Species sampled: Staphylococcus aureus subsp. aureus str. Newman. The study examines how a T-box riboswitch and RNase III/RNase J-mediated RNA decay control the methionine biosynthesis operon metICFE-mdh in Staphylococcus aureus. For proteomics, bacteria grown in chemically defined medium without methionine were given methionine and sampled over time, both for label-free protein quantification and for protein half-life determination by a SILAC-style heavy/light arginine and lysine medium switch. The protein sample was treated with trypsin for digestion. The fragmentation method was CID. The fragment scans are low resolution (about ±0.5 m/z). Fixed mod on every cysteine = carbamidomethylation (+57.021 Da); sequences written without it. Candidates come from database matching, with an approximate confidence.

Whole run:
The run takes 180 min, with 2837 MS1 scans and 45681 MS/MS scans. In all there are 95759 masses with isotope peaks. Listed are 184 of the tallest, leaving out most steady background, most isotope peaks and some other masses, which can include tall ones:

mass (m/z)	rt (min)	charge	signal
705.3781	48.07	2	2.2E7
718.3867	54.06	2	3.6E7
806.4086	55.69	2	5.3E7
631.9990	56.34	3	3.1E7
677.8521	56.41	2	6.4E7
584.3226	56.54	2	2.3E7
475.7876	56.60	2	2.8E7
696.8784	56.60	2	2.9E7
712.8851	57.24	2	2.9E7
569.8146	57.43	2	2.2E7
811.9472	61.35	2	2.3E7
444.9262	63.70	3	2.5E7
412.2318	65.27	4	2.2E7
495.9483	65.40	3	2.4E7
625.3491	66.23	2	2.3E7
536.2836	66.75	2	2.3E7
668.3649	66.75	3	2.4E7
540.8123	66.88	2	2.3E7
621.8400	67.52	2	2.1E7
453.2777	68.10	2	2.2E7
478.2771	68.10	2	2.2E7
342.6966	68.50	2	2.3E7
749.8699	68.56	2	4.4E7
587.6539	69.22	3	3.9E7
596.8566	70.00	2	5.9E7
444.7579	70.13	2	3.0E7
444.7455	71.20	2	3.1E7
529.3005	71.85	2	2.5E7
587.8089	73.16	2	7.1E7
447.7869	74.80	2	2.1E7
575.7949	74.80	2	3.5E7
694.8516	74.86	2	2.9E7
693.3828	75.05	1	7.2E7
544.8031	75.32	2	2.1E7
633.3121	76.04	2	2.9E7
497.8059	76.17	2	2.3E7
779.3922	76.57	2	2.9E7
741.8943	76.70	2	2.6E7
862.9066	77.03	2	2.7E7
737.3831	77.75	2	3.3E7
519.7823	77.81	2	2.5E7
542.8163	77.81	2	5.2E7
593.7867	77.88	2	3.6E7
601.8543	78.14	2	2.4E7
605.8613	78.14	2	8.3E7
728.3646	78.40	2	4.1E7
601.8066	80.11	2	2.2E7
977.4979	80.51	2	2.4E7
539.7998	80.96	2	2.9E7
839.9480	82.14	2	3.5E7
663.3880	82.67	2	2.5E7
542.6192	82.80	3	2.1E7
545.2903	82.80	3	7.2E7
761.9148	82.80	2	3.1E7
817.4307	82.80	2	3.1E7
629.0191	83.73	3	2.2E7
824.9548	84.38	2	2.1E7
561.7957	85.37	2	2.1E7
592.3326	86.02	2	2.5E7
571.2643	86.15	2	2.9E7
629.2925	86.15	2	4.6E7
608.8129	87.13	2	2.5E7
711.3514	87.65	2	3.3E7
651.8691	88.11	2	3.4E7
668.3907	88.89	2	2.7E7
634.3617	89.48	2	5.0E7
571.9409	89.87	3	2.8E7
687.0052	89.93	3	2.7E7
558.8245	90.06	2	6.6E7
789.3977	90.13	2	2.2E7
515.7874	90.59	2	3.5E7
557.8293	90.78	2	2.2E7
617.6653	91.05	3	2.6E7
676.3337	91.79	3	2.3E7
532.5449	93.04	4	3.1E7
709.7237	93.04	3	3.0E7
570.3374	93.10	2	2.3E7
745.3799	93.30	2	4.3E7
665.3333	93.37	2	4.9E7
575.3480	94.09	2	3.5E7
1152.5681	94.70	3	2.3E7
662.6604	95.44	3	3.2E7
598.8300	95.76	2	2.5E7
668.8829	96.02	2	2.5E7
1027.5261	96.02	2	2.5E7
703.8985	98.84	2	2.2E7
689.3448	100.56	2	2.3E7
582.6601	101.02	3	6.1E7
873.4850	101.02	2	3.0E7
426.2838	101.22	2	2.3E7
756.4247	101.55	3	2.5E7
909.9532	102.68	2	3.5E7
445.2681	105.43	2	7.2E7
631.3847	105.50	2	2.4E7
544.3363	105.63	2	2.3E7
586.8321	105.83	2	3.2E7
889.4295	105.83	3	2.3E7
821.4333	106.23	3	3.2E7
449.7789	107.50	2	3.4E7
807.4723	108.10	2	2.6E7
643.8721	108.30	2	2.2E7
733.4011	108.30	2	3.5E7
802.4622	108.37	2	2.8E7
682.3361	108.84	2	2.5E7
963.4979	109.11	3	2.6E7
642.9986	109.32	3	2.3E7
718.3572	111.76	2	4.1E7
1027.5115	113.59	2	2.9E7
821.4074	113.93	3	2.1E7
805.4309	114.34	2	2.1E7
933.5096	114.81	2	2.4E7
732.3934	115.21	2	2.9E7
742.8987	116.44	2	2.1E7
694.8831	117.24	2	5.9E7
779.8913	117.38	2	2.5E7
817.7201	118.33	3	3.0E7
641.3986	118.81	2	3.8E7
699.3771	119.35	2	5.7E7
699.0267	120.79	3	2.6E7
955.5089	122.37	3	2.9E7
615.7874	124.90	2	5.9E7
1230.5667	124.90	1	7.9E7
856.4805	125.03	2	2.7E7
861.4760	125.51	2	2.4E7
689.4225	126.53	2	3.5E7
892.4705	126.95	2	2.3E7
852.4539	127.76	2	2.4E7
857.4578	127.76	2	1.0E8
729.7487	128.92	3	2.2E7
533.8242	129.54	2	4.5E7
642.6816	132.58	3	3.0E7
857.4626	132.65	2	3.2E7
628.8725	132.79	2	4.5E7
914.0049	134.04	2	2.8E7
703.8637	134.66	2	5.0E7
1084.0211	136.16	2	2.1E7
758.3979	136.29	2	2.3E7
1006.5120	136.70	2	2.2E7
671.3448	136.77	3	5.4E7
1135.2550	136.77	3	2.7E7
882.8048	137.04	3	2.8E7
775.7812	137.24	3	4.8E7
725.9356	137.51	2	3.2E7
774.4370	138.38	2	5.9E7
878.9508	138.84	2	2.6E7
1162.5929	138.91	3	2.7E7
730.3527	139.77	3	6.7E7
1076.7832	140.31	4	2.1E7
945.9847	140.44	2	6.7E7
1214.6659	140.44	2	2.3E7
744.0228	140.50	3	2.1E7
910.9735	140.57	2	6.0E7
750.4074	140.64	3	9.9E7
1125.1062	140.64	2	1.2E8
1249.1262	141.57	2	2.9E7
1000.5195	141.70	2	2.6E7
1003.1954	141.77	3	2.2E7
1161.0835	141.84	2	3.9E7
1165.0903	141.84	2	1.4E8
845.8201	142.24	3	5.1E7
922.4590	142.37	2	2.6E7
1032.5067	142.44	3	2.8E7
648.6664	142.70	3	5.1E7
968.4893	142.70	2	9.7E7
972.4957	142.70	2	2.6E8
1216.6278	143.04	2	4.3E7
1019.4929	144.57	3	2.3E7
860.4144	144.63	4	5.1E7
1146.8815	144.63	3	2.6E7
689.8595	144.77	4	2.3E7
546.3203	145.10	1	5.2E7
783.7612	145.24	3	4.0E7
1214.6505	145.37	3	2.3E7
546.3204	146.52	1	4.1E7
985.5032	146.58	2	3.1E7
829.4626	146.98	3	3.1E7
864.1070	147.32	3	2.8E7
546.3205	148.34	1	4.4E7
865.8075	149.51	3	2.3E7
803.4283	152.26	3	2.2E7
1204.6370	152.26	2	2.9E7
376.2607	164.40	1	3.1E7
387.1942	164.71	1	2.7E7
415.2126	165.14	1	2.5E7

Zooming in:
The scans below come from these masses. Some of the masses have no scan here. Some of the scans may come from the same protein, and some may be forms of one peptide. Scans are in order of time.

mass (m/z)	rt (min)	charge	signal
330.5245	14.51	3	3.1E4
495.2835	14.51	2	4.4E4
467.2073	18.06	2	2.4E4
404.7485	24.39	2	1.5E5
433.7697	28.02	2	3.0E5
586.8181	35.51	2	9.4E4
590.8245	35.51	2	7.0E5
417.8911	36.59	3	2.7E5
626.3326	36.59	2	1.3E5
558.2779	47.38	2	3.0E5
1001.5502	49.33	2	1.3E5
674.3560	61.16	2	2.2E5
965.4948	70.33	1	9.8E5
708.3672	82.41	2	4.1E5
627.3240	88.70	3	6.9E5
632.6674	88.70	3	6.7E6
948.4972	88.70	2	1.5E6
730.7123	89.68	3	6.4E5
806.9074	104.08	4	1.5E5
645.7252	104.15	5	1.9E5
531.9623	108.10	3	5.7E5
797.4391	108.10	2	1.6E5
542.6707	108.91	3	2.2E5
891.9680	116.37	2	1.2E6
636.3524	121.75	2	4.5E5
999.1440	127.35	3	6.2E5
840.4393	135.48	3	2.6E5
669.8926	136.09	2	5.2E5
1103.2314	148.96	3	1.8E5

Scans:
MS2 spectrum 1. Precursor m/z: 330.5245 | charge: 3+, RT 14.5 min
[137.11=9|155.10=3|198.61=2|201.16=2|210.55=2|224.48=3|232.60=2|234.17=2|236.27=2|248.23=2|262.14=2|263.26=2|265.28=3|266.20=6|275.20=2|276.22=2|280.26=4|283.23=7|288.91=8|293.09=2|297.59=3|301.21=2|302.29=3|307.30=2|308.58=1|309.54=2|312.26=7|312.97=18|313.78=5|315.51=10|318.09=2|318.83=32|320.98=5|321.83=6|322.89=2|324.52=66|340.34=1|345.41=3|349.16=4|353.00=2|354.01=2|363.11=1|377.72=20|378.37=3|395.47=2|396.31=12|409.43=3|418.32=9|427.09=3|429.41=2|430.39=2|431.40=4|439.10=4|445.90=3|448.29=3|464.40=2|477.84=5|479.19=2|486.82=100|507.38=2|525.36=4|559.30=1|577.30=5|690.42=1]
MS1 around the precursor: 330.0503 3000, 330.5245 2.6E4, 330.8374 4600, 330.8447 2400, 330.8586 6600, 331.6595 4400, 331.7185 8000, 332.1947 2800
Best candidate: QK[Label:13C(6)15N(2)]AEEIQK[Label:13C(6)15N(2)] (prob. 99%)
Fragment matches: 137.11 [y1-H2O+] | 155.10 [y1+] | 248.23 [b2-NH3+] | 283.23 [y2+] | 288.91 [b5-H2O++] | 318.83 [y5-H2O++] | 324.52 [precursor-H2O+++] | 396.31 [y3+] | 418.32 [b7++] | 431.40 [y7++] | 525.36 [y4+]

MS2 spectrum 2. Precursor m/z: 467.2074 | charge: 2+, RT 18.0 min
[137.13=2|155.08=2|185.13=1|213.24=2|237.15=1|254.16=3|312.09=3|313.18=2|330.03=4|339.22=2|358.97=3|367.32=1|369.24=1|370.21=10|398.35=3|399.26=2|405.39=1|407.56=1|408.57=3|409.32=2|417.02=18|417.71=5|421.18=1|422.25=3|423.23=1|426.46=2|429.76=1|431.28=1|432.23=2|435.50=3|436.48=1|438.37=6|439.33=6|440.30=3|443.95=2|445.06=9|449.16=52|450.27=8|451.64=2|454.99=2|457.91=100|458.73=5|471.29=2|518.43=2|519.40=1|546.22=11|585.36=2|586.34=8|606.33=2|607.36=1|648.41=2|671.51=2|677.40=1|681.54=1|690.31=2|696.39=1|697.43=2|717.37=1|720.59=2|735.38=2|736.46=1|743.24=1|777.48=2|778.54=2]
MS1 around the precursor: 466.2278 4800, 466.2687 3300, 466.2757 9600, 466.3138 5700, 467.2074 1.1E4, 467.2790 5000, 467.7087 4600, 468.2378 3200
Best candidate: ESMDTGSAK[Label:13C(6)15N(2)] (prob. 99%)
Fragment matches: 330.03 [b3-H2O+] | 370.21 [y4+] | 445.06 [b4-H2O+] | 457.91 [precursor-H2O++] | 546.22 [b5-H2O+] | 586.34 [y6+]

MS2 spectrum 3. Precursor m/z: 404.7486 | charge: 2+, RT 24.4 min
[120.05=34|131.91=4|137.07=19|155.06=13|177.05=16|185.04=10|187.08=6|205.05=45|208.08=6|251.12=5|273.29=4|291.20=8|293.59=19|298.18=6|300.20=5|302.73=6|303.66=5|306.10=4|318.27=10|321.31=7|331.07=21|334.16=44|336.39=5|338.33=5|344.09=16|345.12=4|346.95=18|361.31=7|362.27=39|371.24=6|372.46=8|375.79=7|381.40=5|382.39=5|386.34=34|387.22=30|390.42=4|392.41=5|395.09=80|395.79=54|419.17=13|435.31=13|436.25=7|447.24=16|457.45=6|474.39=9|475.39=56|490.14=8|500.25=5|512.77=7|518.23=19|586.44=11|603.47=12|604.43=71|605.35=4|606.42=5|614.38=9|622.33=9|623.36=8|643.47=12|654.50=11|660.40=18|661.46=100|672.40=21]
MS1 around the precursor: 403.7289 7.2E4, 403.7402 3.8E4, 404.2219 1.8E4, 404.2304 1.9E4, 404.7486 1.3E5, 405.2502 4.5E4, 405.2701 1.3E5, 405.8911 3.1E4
Best candidate: FGEIAK[Label:13C(6)15N(2)]K[Label:13C(6)15N(2)] (prob. 99%)
Fragment matches: 137.07 [y1-H2O+] | 155.06 [y1+] | 177.05 [a2+] | 187.08 [b2-H2O+] | 205.05 [b2+] | 273.29 [y2-H2O+] | 291.20 [y2+] | 302.73 [y5++] | 306.10 [a3+] | 334.16 [b3+] | 362.27 [y3+] | 395.79 [precursor-H2O++] | 447.24 [b4+] | 475.39 [y4+] | 500.25 [b5-H2O+] | 518.23 [b5+] | 586.44 [y5-H2O+] | 604.43 [y5+] | 605.35 [y5+ 13C] | 643.47 [y6-H2O+] | 654.50 [b6+] | 661.46 [y6+]

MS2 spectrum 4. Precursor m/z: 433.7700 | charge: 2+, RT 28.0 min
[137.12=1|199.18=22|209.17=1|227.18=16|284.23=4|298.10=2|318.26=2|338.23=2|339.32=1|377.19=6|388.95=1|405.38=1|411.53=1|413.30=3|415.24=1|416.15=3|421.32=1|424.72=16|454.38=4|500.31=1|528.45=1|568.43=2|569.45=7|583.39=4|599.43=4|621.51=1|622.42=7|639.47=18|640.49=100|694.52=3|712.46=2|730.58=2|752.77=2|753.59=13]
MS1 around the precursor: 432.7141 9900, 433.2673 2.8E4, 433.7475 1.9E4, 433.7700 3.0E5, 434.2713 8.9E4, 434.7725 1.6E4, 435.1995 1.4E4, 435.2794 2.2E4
Best candidate: ILADK[Label:13C(6)15N(2)]YK[Label:13C(6)15N(2)] (prob. 99%)
Fragment matches: 199.18 [a2+] | 227.18 [b2+] | 298.10 [b3+] | 377.19 [y6++] | 413.30 [b4+] | 424.72 [precursor-H2O++] | 454.38 [y3+] | 569.45 [y4+] | 622.42 [y5-H2O+] | 640.49 [y5+] | 694.52 [b6-H2O+] | 712.46 [b6+] | 753.59 [y6+]

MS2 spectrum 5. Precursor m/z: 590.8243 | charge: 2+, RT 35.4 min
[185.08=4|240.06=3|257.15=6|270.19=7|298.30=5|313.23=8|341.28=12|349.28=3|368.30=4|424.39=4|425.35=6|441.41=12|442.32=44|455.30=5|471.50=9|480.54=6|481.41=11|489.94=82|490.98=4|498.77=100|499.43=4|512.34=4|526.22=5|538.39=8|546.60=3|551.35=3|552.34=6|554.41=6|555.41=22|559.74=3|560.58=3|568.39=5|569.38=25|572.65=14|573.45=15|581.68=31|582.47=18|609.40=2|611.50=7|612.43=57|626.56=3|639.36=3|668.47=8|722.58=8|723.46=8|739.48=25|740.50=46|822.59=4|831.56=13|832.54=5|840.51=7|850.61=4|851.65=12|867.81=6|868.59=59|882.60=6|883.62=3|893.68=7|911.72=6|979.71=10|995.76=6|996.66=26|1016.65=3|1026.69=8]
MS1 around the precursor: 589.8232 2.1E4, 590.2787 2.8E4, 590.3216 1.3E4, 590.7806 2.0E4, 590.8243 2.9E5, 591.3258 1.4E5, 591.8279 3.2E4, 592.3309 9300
Best candidate: ALQQQGLTADK[Label:13C(6)15N(2)] (prob. 99%)
Fragment matches: 185.08 [b2+] | 270.19 [y2+] | 313.23 [b3+] | 341.28 [y3+] | 425.35 [y4-NH3+] | 441.41 [b4+] | 442.32 [y4+] | 489.94 [y9-H2O++] | 498.77 [y9++] | 538.39 [y5-NH3+] | 551.35 [b5-H2O+] | 552.34 [b5-NH3+] | 555.41 [y5+] | 569.38 [b5+] | 581.68 [precursor-H2O++] | 609.40 [b6-NH3+] | 612.43 [y6+] | 739.48 [b7+] | 740.50 [y7+] | 822.59 [b8-H2O+] | 840.51 [b8+] | 850.61 [y8-H2O+] | 868.59 [y8+] | 911.72 [b9+] | 996.66 [y9+] | 1026.69 [b10+]

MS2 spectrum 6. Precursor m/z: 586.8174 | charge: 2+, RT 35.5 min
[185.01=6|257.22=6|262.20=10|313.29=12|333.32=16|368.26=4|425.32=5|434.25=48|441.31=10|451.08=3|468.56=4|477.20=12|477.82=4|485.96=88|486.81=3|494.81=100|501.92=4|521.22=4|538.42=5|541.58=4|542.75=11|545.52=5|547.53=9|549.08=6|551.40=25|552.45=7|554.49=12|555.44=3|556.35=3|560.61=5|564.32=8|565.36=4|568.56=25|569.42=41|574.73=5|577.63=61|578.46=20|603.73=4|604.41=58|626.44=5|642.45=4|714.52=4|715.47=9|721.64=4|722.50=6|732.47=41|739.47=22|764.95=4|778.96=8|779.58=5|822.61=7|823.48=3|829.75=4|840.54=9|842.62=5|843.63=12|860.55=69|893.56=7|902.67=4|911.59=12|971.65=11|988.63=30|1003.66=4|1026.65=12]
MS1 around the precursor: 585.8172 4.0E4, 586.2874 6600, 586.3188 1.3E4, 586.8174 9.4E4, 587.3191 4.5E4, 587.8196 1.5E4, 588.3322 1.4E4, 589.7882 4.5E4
Compared with scan 5, this peptide measures about 8.01 Da lighter. Shared peaks include that scan's b3+, b4+, b5+, b7+, b8+, b9+ and b10+. Moved by the same mass: that scan's y2+ to 262.20, y3+ to 333.32, y4+ to 434.25, y5+ to 547.53, y6+ to 604.41.
Best candidate: ALQQQGLTADK (prob. 99%)
Fragment matches: 262.20 [y2+] | 313.29 [b3+] | 333.32 [y3+] | 434.25 [y4+] | 441.31 [b4+] | 485.96 [y9-H2O++] | 494.81 [y9++] | 547.53 [y5+] | 551.40 [b5-H2O+ or y10++] | 569.42 [b5+] | 577.63 [precursor-H2O++] | 604.41 [y6+] | 626.44 [b6+] | 714.52 [y7-H2O+] | 715.47 [y7-NH3+] | 722.50 [b7-NH3+] | 732.47 [y7+] | 739.47 [b7+] | 822.61 [b8-H2O+] | 840.54 [b8+] | 860.55 [y8+] | 893.56 [b9-H2O+] | 911.59 [b9+] | 971.65 [y9-NH3+] | 988.63 [y9+] | 1026.65 [b10+]

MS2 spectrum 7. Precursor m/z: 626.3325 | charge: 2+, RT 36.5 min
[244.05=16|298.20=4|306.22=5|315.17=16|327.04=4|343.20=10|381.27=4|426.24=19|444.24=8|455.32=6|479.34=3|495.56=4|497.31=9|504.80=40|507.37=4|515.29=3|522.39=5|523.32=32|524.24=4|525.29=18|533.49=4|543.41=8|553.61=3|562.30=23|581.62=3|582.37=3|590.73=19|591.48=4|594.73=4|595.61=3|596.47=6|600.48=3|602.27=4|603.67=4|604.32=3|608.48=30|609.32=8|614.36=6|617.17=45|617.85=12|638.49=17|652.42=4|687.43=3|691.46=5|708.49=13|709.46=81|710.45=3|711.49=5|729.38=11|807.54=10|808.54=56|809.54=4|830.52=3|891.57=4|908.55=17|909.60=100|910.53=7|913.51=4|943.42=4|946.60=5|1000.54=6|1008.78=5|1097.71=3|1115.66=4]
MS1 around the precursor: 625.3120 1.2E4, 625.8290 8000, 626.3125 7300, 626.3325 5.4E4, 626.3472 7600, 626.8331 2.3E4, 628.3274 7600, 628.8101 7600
Best candidate: AGDVTVADTMK[Label:13C(6)15N(2)]K[Label:13C(6)15N(2)] (prob. 99%)
Fragment matches: 244.05 [b3+] | 315.17 [a4+] | 343.20 [b4+] | 426.24 [b5-H2O+] | 444.24 [b5+] | 455.32 [y8++] | 504.80 [y9++] | 515.29 [a6+] | 523.32 [y4+] | 524.24 [y4+ 13C] | 525.29 [b6-H2O+] | 543.41 [b6+] | 562.30 [y10++] | 590.73 [y11++] | 614.36 [b7+] | 617.17 [precursor-H2O++] | 638.49 [y5+] | 691.46 [y6-H2O+] | 709.46 [y6+] | 710.45 [y6+ 13C] | 729.38 [b8+] | 808.54 [y7+] | 809.54 [y7+ 13C] | 830.52 [b9+] | 891.57 [y8-H2O+] | 909.60 [y8+] | 910.53 [y8+ 13C] | 943.42 [b10-H2O+] | 1008.78 [y9+] | 1097.71 [b11+]

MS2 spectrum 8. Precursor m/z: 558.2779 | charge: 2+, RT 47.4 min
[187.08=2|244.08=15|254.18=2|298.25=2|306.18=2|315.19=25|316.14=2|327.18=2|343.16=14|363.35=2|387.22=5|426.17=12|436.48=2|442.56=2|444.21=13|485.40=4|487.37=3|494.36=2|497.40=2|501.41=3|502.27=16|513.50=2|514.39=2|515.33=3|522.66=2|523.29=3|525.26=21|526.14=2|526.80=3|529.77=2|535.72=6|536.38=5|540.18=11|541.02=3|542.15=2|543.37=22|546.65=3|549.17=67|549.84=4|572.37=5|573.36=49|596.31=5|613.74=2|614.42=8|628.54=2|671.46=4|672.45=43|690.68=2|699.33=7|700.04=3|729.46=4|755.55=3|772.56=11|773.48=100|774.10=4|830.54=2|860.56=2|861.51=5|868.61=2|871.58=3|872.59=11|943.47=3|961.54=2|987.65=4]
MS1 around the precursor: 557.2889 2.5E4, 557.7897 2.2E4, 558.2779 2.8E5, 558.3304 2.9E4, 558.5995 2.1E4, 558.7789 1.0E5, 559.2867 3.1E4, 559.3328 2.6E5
Relative to scan 7, this peptide measures about 136.11 Da lighter. Shared peaks include scan 7's b3+, b4+, b5+, b6+, b7+, b8+ and b9+. Moved by the same mass: scan 7's b11+ to 961.54 (b10+ here), y5+ to 502.27 (y4+ here), y6+ to 573.36 (y5+ here), y7+ to 672.45 (y6+ here), y8+ to 773.48 (y7+ here).
Best candidate: AGDVTVADTMK[Label:13C(6)15N(2)] (prob. 99%)
Fragment matches: 244.08 [b3+] | 315.19 [a4+] | 343.16 [b4+] | 426.17 [b5-H2O+] | 444.21 [b5+] | 494.36 [y9++] | 502.27 [y4+] | 515.33 [a6+] | 525.26 [b6-H2O+] | 526.14 [b6-H2O+ 13C] | 543.37 [b6+] | 549.17 [precursor-H2O++] | 573.36 [y5+] | 596.31 [b7-H2O+] | 614.42 [b7+] | 672.45 [y6+] | 729.46 [b8+] | 755.55 [y7-H2O+] | 773.48 [y7+] | 830.54 [b9+] | 872.59 [y8+] | 943.47 [b10-H2O+] | 961.54 [b10+] | 987.65 [y9+]

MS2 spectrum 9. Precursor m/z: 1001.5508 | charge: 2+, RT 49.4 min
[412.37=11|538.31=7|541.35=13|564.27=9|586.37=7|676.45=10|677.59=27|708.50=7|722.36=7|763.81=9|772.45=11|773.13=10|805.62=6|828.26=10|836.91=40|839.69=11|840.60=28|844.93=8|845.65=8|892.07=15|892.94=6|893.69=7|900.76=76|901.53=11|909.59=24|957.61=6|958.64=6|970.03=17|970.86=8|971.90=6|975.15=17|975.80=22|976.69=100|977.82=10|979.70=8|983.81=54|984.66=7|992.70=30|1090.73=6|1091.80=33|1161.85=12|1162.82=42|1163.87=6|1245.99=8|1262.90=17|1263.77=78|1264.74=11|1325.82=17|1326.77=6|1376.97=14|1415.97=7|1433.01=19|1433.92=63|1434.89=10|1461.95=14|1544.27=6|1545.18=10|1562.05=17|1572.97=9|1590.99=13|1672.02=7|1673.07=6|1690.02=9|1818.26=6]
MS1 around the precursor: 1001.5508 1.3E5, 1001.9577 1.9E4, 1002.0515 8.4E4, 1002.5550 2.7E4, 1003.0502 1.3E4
Compared with scan 5, the neutral mass is about 821.45 Da heavier. Shifted by that mass: that scan's y2+ to 1091.80 (y8+ here), y3+ to 1162.82 (y9+ here), y4+ to 1263.77 (y10+ here), y5+ to 1376.97 (y11+ here), y6+ to 1433.92 (y12+ here).
Best candidate: ALQQQGLTADK[Label:13C(6)15N(2)]YK[Label:13C(6)15N(2)]ENLR[Label:13C(6)15N(4)] (prob. 99%)
Fragment matches: 412.37 [y3+] | 541.35 [y4+] | 677.59 [y5+] | 708.50 [y12-H2O++] | 840.60 [y6+ or b8+] | 845.65 [y14++] | 893.69 [b9-H2O+] | 900.76 [y15-H2O++ or b16-H2O++] | 909.59 [y15++ or b16++] | 958.64 [y7-H2O+] | 976.69 [y7+] | 977.82 [y7+ 13C] | 992.70 [precursor-H2O++] | 1091.80 [y8+] | 1162.82 [y9+] | 1163.87 [y9+ 13C] | 1263.77 [y10+] | 1264.74 [y10+ 13C] | 1325.82 [b12+] | 1326.77 [b12+ 13C] | 1376.97 [y11+] | 1415.97 [y12-H2O+] | 1433.92 [y12+] | 1434.89 [y12+ 13C] | 1461.95 [b13+] | 1562.05 [y13+] | 1572.97 [b14-H2O+] | 1590.99 [b14+] | 1672.02 [y14-H2O+] | 1690.02 [y14+]

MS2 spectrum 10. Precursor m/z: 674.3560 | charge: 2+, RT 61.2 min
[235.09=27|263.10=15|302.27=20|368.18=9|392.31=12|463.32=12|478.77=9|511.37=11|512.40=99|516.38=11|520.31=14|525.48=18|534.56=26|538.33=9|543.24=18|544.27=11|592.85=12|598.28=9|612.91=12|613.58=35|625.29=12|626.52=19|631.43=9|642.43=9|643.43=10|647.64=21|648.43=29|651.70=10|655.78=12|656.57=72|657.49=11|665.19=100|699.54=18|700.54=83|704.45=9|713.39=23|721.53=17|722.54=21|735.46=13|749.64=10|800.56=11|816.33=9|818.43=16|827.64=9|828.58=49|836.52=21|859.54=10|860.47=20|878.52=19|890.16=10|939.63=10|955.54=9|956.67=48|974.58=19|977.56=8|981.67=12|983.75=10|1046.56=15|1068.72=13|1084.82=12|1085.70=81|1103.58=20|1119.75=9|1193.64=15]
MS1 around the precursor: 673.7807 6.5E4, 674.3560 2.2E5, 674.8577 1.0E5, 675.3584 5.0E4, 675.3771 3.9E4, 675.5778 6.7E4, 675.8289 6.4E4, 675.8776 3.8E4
Best candidate: YVEQQSTPIFK[Label:13C(6)15N(2)] (prob. 99%)
Fragment matches: 263.10 [b2+] | 302.27 [y2+] | 392.31 [b3+] | 512.40 [y4+] | 520.31 [b4+] | 613.58 [y5+] | 631.43 [b5-NH3+] | 648.43 [b5+] | 665.19 [precursor-H2O++] | 700.54 [y6+] | 735.46 [b6+] | 818.43 [b7-H2O+] | 828.58 [y7+] | 836.52 [b7+] | 939.63 [y8-NH3+] | 956.67 [y8+] | 1046.56 [b9+] | 1085.70 [y9+] | 1193.64 [b10+]

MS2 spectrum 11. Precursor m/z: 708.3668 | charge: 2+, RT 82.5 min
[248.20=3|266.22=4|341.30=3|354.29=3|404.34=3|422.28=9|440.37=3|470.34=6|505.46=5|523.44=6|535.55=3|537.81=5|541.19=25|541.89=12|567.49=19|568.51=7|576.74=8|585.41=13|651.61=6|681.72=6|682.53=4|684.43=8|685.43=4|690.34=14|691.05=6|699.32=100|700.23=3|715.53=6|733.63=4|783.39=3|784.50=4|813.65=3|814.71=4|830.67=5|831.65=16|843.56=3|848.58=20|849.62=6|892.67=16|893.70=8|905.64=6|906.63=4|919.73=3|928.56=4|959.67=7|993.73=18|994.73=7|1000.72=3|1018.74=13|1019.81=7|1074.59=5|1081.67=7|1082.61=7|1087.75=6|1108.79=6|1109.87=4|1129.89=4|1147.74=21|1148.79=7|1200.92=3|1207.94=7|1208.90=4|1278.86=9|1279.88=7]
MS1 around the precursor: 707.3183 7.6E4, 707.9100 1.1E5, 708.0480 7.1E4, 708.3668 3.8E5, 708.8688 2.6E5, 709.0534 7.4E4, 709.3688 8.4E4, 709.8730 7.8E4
Best candidate: QSIQQFVDVESK[Label:13C(6)15N(2)] (prob. 99%)
Fragment matches: 354.29 [y3-NH3+] | 440.37 [b4-NH3+] | 470.34 [y4+] | 567.49 [b5-H2O+ or y5-H2O+] | 585.41 [y5+ or b5+] | 684.43 [y6+] | 685.43 [y6+ 13C] | 699.32 [precursor-H2O++] | 715.53 [b6-NH3+] | 831.65 [y7+ or b7+] | 928.56 [b8-H2O+] | 959.67 [y8+] | 1087.75 [y9+]

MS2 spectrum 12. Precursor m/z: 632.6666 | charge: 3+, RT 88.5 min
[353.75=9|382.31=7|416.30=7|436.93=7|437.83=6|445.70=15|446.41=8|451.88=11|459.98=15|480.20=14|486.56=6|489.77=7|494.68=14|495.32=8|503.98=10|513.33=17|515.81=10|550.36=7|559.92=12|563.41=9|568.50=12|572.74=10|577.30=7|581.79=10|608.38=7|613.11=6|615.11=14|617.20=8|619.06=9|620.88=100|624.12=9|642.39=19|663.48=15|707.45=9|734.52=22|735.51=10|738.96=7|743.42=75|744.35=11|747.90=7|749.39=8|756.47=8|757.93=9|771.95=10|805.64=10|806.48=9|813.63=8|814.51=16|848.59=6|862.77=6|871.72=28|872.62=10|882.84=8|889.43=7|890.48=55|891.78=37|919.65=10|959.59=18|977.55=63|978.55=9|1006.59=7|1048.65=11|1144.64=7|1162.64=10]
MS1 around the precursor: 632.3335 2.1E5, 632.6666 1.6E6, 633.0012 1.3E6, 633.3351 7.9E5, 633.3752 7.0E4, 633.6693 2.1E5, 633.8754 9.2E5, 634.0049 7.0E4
Best candidate: IGK[Label:13C(6)15N(2)]DQIANASFTEMLNK[Label:13C(6)15N(2)] (prob. 99%)
Fragment matches: 382.31 [y3+] | 503.98 [b10++] | 513.33 [y4+] | 550.36 [b5+] | 568.50 [b11-H2O++] | 577.30 [b11++] | 581.79 [y10++] | 608.38 [y11-H2O++] | 619.06 [b12-H2O++] | 642.39 [y5+] | 663.48 [b6+] | 734.52 [b7+] | 735.51 [b7+ 13C] | 743.42 [y6+] | 744.35 [y6+ 13C] | 757.93 [b14++] | 805.64 [b15-H2O++] | 814.51 [b15++] | 848.59 [b8+] | 871.72 [b16++] | 890.48 [y7+] | 891.78 [y16++] | 919.65 [b9+] | 977.55 [y8+] | 978.55 [y8+ 13C] | 1006.59 [b10+] | 1048.65 [y9+] | 1144.64 [y10-H2O+] | 1162.64 [y10+]

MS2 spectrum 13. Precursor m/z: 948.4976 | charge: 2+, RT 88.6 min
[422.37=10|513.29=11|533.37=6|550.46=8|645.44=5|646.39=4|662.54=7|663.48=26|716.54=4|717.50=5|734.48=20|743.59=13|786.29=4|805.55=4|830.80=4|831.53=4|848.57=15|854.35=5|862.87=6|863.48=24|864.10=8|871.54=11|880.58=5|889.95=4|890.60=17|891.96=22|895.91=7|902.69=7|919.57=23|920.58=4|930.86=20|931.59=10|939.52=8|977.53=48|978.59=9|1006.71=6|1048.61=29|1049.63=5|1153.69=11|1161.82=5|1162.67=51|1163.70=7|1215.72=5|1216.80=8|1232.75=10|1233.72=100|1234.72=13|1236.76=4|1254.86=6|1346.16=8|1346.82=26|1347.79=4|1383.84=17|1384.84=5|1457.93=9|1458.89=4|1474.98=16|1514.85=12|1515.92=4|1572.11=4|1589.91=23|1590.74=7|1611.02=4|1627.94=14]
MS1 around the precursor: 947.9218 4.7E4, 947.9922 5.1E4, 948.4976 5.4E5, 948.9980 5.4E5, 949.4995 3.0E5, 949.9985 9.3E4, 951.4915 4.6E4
Same neutral mass as scan 12, at another charge and at about the same time. Shared peaks include that scan's b16++, y4+, y6+, y7+, y8+, y9+, y10+ and y16++.
Best candidate: IGK[Label:13C(6)15N(2)]DQIANASFTEMLNK[Label:13C(6)15N(2)] (prob. 99%)
Fragment matches: 422.37 [b4+] | 513.29 [y4+] | 533.37 [b5-NH3+] | 550.46 [b5+] | 645.44 [b6-H2O+] | 663.48 [b6+] | 716.54 [b7-H2O+] | 717.50 [b7-NH3+] | 734.48 [b7+] | 743.59 [y6+] | 831.53 [b8-NH3+] | 848.57 [b8+] | 863.48 [y15++] | 871.54 [b16++] | 890.60 [y7+] | 891.96 [y16++] | 902.69 [b9-NH3+] | 919.57 [b9+] | 920.58 [b9+ 13C] | 939.52 [precursor-H2O++] | 977.53 [y8+] | 978.59 [y8+ 13C] | 1006.71 [b10+] | 1048.61 [y9+] | 1049.63 [y9+ 13C] | 1153.69 [b11+] | 1162.67 [y10+] | 1163.70 [y10+ 13C] | 1215.72 [y11-H2O+] | 1216.80 [y11-NH3+] | 1233.72 [y11+] | 1234.72 [y11+ 13C] | 1236.76 [b12-H2O+] | 1254.86 [b12+] | 1346.82 [y12+] | 1347.79 [y12+ 13C] | 1383.84 [b13+] | 1384.84 [b13+ 13C] | 1474.98 [y13+] | 1514.85 [b14+] | 1515.92 [b14+ 13C] | 1589.91 [y14+] | 1590.74 [y14+ 13C] | 1611.02 [b15-NH3+] | 1627.94 [b15+]

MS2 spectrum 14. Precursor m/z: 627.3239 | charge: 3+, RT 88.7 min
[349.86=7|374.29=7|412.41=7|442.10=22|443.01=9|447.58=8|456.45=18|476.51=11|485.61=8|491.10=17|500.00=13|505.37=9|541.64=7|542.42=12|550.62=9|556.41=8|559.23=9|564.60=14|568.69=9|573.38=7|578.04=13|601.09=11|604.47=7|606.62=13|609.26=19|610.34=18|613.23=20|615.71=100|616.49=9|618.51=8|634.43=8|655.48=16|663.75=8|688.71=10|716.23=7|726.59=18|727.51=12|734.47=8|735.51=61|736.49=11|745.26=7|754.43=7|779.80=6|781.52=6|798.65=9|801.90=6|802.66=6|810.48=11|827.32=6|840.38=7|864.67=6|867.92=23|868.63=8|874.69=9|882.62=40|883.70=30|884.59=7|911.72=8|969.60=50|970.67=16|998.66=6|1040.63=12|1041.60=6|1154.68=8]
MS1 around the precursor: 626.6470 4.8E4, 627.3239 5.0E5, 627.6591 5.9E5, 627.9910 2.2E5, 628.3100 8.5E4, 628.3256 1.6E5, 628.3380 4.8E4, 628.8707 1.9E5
Best candidate: IGKDQIANASFTEMLNK (prob. 99%)
Fragment matches: 374.29 [y3+] | 447.58 [b9-H2O++] | 456.45 [b9++] | 476.51 [y8-H2O++] | 485.61 [y8++] | 491.10 [b10-H2O++] | 500.00 [b10++] | 505.37 [y4+] | 542.42 [b5+] | 564.60 [b11-H2O++] | 573.38 [b11++] | 578.04 [y10++] | 604.47 [y11-H2O++] | 634.43 [y5+] | 655.48 [b6+] | 688.71 [b13++] | 726.59 [b7+] | 735.51 [y6+] | 736.49 [y6+ 13C] | 810.48 [b15++] | 882.62 [y7+] | 911.72 [b9+] | 969.60 [y8+] | 970.67 [y8+ 13C] | 998.66 [b10+] | 1040.63 [y9+] | 1041.60 [y9+ 13C] | 1154.68 [y10+]

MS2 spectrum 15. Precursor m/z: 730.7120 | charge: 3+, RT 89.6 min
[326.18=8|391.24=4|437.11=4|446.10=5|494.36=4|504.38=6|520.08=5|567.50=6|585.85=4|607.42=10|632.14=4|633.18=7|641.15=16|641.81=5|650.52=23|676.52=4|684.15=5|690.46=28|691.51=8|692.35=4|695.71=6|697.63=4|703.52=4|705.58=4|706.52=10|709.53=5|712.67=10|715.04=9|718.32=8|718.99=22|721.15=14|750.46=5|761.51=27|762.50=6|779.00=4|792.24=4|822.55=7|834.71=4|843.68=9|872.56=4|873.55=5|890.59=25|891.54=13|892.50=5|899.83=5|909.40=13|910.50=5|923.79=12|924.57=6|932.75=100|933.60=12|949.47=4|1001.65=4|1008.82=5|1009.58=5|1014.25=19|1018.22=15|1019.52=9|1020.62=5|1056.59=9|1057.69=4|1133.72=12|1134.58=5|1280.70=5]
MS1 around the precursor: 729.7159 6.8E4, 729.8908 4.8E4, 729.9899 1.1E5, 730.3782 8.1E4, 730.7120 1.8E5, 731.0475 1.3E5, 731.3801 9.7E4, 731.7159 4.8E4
Best candidate: DYSAYYR[Label:13C(6)15N(4)]QIEELR[Label:13C(6)15N(4)]SQIK[Label:13C(6)15N(2)] (prob. 50%)
Fragment matches: 437.11 [b4+] | 567.50 [y9++] | 585.85 [b9++] | 650.52 [b10++] | 873.55 [y7-H2O+] | 1133.72 [y9+] | 1134.58 [y9+ 13C]

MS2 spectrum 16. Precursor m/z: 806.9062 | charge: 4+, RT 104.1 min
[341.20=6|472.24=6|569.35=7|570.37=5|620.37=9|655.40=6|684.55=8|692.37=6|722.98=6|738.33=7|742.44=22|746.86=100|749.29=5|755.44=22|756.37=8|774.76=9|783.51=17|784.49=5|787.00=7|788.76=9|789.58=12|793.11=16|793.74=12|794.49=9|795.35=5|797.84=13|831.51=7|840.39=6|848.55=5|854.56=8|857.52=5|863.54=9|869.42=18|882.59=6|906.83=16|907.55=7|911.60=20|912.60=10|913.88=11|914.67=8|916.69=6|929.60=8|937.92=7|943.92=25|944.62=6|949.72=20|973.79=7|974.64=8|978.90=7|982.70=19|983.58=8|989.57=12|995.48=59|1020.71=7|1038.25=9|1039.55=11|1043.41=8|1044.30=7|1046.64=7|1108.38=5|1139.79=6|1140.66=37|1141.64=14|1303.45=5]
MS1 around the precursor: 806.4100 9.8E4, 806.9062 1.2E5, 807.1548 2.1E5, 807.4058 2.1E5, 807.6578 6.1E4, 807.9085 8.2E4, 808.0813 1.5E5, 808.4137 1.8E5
Best candidate: LQHQLIDATLQHTDNEVEEQVYHLNAR[Label:13C(6)15N(4)] (prob. 99%)
Fragment matches: 620.37 [y5+ or b5+] | 684.55 [y11++] | 783.51 [y6+] | 784.49 [y6+ 13C] | 793.11 [y20+++] | 848.55 [b7+] | 863.54 [y14++] | 869.42 [y22+++ or b22+++] | 882.59 [y7+] | 906.83 [y23+++] | 913.88 [y15++] | 929.60 [b16++] | 949.72 [y24+++] | 982.70 [y16++] | 995.48 [y25+++] | 1020.71 [b9+] | 1038.25 [y26+++ or y17-NH3++] | 1046.64 [y17++] | 1139.79 [y9+]

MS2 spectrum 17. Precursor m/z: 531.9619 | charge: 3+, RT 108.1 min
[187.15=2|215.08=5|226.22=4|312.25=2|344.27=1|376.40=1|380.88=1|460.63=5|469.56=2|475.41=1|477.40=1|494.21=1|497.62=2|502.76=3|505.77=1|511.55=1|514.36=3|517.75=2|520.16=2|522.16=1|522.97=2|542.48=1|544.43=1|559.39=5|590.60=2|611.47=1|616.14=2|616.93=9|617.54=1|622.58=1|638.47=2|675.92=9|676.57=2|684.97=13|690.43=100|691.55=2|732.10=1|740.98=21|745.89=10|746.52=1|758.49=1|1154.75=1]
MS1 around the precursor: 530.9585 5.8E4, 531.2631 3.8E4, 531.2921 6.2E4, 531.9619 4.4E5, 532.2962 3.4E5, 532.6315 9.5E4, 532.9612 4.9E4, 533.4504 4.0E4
Best candidate: LTFDIEDGIIK[Label:13C(6)15N(2)]DAK[Label:13C(6)15N(2)] (prob. 99%)
Fragment matches: 187.15 [a2+] | 215.08 [b2+] | 226.22 [y2+] | 616.93 [y11++] | 675.92 [b12-H2O++] | 684.97 [b12++] | 690.43 [y12++] | 740.98 [y13++]

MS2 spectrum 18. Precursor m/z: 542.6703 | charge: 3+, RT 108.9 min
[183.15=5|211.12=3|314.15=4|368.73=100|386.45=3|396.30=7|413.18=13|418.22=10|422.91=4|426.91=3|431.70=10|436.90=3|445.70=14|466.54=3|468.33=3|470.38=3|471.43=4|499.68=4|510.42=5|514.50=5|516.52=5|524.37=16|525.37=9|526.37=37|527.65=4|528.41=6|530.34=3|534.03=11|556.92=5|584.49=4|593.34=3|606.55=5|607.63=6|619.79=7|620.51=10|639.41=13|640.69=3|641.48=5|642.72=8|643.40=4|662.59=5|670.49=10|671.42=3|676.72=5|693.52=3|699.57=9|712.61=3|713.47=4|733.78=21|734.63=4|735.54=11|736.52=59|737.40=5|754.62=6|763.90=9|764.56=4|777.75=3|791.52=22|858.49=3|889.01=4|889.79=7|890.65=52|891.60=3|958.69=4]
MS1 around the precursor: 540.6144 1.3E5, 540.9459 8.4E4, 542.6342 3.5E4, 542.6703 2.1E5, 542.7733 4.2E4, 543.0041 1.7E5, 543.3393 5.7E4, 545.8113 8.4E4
Best candidate: LK[Label:13C(6)15N(2)]LAEVEVPIIVER[Label:13C(6)15N(4)] (prob. 99%)
Fragment matches: 314.15 [y2+] | 368.73 [y6++] | 413.18 [y3+] | 418.22 [y7++] | 445.70 [b8++] | 526.37 [y4+] | 639.41 [y5+] | 662.59 [b6+] | 736.52 [y6+] | 737.40 [y6+ 13C] | 791.52 [b7+] | 890.65 [b8+] | 891.60 [b8+ 13C]

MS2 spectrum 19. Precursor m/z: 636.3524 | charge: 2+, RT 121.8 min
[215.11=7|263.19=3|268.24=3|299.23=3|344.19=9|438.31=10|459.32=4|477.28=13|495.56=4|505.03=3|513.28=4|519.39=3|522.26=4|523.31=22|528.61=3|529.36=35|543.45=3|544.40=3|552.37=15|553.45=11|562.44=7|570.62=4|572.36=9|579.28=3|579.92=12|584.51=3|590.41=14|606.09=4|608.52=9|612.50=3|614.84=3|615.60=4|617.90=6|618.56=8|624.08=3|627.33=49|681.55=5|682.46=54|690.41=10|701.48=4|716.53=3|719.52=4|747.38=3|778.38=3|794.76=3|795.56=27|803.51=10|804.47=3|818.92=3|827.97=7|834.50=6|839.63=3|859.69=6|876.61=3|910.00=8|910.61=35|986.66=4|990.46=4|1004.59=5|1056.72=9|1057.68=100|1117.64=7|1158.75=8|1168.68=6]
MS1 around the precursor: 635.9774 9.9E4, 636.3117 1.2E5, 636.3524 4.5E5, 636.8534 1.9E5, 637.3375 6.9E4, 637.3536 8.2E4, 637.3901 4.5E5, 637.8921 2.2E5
Against scan 17, this peptide measures about 322.17 Da lighter. Recurring here: scan 17's b2+. Shifted by that mass, divided by the ion's charge: that scan's y12++ to 529.36 (y9++ here), y13++ to 579.92 (y10++ here).
Best candidate: LTFDIEDGIIK[Label:13C(6)15N(2)] (prob. 99%)
Fragment matches: 215.11 [b2+] | 268.24 [y2+] | 344.19 [b3-H2O+] | 438.31 [y4+] | 459.32 [b4-H2O+] | 477.28 [b4+] | 529.36 [y9++] | 553.45 [y5+] | 562.44 [a5+] | 572.36 [b5-H2O+] | 579.92 [y10++] | 590.41 [b5+] | 627.33 [precursor-H2O++] | 682.46 [y6+] | 701.48 [b6-H2O+] | 719.52 [b6+] | 795.56 [y7+] | 834.50 [b7+] | 910.61 [y8+] | 986.66 [b9-H2O+] | 1004.59 [b9+] | 1057.68 [y9+] | 1117.64 [b10+] | 1158.75 [y10+]

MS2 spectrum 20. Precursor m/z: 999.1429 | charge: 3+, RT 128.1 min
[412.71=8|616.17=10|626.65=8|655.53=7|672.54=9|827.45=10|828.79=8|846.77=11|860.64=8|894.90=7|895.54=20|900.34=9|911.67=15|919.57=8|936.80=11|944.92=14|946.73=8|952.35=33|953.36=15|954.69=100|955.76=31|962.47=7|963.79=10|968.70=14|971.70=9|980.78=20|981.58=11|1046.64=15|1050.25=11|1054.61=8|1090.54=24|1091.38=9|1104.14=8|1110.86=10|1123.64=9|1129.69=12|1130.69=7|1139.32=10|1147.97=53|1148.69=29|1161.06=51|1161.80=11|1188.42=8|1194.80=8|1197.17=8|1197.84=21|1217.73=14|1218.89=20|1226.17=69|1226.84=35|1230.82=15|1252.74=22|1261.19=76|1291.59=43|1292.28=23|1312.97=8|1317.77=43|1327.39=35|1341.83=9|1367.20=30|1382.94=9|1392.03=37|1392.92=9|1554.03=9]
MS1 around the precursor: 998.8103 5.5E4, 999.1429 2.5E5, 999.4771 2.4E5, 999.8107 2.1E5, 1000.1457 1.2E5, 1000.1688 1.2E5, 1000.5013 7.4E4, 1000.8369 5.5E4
Best candidate: VYVISLNDNAADGR[Label:13C(6)15N(4)]DTSWIYDADFEK[Label:13C(6)15N(2)] (prob. 90%)
Fragment matches: 895.54 [y7+] | 1046.64 [y18++] | 1104.14 [y19++] | 1123.64 [b20-H2O++] | 1161.06 [y20++] | 1194.80 [y9+] | 1217.73 [y21++] | 1261.19 [y22++] | 1317.77 [y23++] | 1367.20 [y24++]

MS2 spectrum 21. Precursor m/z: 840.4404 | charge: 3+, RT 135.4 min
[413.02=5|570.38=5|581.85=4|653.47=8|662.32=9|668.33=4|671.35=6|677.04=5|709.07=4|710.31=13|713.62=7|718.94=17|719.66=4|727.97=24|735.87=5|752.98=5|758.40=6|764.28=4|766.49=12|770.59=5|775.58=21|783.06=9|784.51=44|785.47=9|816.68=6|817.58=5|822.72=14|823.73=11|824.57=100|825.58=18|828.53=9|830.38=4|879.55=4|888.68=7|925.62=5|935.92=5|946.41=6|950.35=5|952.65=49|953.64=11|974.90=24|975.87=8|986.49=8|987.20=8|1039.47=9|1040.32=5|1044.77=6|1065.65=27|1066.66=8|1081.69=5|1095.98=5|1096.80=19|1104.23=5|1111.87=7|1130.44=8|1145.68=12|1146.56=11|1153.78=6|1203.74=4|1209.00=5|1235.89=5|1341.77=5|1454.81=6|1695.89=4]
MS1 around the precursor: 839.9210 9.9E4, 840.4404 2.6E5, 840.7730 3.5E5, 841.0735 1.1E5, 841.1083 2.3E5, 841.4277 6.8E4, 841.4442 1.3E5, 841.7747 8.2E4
Best candidate: DIHESICQSTLGLLQPQMGLLR[Label:13C(6)15N(4)] (prob. 90%)
Fragment matches: 413.02 [y7++] | 662.32 [b12-H2O++] | 671.35 [b12++] | 718.94 [b13-H2O++] | 727.97 [b13++] | 775.58 [b14-H2O++] | 784.51 [b14++] | 824.57 [y7+] | 825.58 [y7+ 13C] | 952.65 [y8+] | 953.64 [y8+ 13C] | 1065.65 [y9+] | 1066.66 [y9+ 13C] | 1111.87 [b20++] | 1235.89 [y11+] | 1341.77 [b12+] | 1454.81 [b13+] | 1695.89 [b15+]

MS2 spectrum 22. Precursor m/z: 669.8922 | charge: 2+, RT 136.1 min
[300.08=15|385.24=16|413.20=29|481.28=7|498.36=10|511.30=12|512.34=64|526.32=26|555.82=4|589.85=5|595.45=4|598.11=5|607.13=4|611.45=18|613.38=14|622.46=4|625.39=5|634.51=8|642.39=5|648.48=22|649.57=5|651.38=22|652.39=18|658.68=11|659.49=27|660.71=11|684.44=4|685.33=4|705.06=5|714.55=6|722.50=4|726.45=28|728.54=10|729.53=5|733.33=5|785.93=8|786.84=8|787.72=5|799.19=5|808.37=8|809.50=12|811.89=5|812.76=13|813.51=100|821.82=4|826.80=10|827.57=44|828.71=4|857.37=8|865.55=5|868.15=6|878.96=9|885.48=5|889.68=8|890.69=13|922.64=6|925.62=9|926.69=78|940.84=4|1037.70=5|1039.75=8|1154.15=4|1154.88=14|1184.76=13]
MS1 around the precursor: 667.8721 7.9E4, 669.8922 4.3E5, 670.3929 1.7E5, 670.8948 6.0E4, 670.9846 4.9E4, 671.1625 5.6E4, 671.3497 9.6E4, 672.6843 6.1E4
Best candidate: ALDIISDVPLFK[Label:13C(6)15N(2)] (prob. 99%)
Fragment matches: 300.08 [b3+] | 385.24 [a4+] | 413.20 [b4+] | 498.36 [a5+] | 512.34 [y4+] | 526.32 [b5+] | 595.45 [b6-H2O+] | 611.45 [y5+] | 613.38 [b6+] | 634.51 [y11++] | 726.45 [y6+] | 728.54 [b7+] | 729.53 [b7+ 13C] | 809.50 [b8-H2O+] | 813.51 [y7+] | 827.57 [b8+] | 828.71 [b8+ 13C] | 926.69 [y8+] | 1037.70 [b10+] | 1039.75 [y9+] | 1154.88 [y10+] | 1184.76 [b11+]

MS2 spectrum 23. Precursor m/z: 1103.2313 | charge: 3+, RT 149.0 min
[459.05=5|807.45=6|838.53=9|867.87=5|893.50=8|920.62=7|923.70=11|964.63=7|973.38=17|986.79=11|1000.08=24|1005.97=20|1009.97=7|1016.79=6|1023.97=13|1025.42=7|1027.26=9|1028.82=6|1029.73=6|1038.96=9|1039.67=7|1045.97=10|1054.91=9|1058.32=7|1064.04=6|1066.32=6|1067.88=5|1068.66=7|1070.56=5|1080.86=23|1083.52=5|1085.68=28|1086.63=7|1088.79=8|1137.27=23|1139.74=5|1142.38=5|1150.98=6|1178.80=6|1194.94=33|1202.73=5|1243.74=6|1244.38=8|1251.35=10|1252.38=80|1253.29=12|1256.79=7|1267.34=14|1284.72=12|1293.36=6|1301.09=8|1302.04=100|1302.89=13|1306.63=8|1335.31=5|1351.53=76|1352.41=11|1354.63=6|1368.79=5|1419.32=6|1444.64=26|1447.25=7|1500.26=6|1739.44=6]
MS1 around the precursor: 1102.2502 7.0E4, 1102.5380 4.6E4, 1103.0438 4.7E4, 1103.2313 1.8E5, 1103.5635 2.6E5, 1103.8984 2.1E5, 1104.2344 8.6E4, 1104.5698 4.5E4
Best candidate: YEQGEVVDDINTVIDDLVSDHIATGELLVK[Label:13C(6)15N(2)] (prob. 90%)
Fragment matches: 838.53 [y8+] | 923.70 [y17++] | 973.38 [y18++] | 1005.97 [y28+++] | 1023.97 [y19++] | 1070.56 [y10-H2O+] | 1080.86 [y20++] | 1088.79 [y10+] | 1137.27 [y21++] | 1194.94 [y22++] | 1252.38 [y23++] | 1302.04 [y24++] | 1351.53 [y25++] | 1444.64 [b13-H2O+ or y27++]

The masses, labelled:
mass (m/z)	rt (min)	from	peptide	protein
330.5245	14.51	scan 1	QK[Label:13C(6)15N(2)]AEEIQK[Label:13C(6)15N(2)]	prsA
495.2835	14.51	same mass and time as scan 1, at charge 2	QK[Label:13C(6)15N(2)]AEEIQK[Label:13C(6)15N(2)]	prsA
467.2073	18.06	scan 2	ESMDTGSAK[Label:13C(6)15N(2)]	prsA
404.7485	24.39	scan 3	FGEIAK[Label:13C(6)15N(2)]K[Label:13C(6)15N(2)]	prsA
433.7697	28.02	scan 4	ILADK[Label:13C(6)15N(2)]YK[Label:13C(6)15N(2)]	prsA
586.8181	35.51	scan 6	ALQQQGLTADK	prsA
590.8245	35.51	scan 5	ALQQQGLTADK[Label:13C(6)15N(2)]	prsA
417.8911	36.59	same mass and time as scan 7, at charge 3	AGDVTVADTMK[Label:13C(6)15N(2)]K[Label:13C(6)15N(2)]	prsA
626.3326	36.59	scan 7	AGDVTVADTMK[Label:13C(6)15N(2)]K[Label:13C(6)15N(2)]	prsA
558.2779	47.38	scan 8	AGDVTVADTMK[Label:13C(6)15N(2)]	prsA
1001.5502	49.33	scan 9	ALQQQGLTADK[Label:13C(6)15N(2)]YK[Label:13C(6)15N(2)]ENLR[Label:13C(6)15N(4)]	prsA
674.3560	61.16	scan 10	YVEQQSTPIFK[Label:13C(6)15N(2)]	Dynamin N-terminal domain-containing protein (A0A0H3KGG7)
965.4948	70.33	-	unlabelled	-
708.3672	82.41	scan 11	QSIQQFVDVESK[Label:13C(6)15N(2)]	Dynamin N-terminal domain-containing protein (A0A0H3KGG7)
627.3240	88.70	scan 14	IGKDQIANASFTEMLNK	prsA
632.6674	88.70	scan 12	IGK[Label:13C(6)15N(2)]DQIANASFTEMLNK[Label:13C(6)15N(2)]	prsA
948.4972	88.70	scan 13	IGK[Label:13C(6)15N(2)]DQIANASFTEMLNK[Label:13C(6)15N(2)]	prsA
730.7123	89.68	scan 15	DYSAYYR[Label:13C(6)15N(4)]QIEELR[Label:13C(6)15N(4)]SQIK[Label:13C(6)15N(2)] (uncertain)	-
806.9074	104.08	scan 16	LQHQLIDATLQHTDNEVEEQVYHLNAR[Label:13C(6)15N(4)]	Dynamin N-terminal domain-containing protein (A0A0H3KGG7)
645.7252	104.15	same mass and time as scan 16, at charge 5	LQHQLIDATLQHTDNEVEEQVYHLNAR[Label:13C(6)15N(4)]	Dynamin N-terminal domain-containing protein (A0A0H3KGG7)
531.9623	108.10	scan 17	LTFDIEDGIIK[Label:13C(6)15N(2)]DAK[Label:13C(6)15N(2)]	nifU
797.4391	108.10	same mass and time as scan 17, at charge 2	LTFDIEDGIIK[Label:13C(6)15N(2)]DAK[Label:13C(6)15N(2)]	nifU
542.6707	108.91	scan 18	LK[Label:13C(6)15N(2)]LAEVEVPIIVER[Label:13C(6)15N(4)]	murT
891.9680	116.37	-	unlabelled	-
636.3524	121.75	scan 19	LTFDIEDGIIK[Label:13C(6)15N(2)]	nifU
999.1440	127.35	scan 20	VYVISLNDNAADGR[Label:13C(6)15N(4)]DTSWIYDADFEK[Label:13C(6)15N(2)]	murT
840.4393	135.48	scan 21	DIHESICQSTLGLLQPQMGLLR[Label:13C(6)15N(4)]	Dynamin N-terminal domain-containing protein (A0A0H3KGG7)
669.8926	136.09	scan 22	ALDIISDVPLFK[Label:13C(6)15N(2)]	Dynamin N-terminal domain-containing protein (A0A0H3KGG7)
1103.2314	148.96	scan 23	YEQGEVVDDINTVIDDLVSDHIATGELLVK[Label:13C(6)15N(2)]	scdA

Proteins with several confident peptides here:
- Scans 1, 2, 3, 4, 5, 6, 7, 8, 9, 12, 13 and 14: 9 peptides of Foldase protein PrsA (prsA, A6QI23). These scans cover residues 38-73, 101-117, 168-175 and 184-199 of its 320 residues.
- Scans 10, 11, 16, 21 and 22: 5 peptides of Dynamin N-terminal domain-containing protein (NWMN_1351, A0A0H3KGG7). These scans cover residues 457-467, 561-572, 860-871, 919-945 and 1068-1089 of its 1146 residues.
- Scans 17 and 19: 2 peptides of Nitrogen fixation protein NifU homolog (nifU, A0A0H3K7P3). These scans cover residues 47-60 of its 154 residues.
- Scans 18 and 20: 2 peptides of Lipid II isoglutaminyl synthase (glutamine-hydrolyzing) subunit MurT (murT, A0A0H3JUU7). These scans cover residues 335-360 and 383-396 of its 437 residues.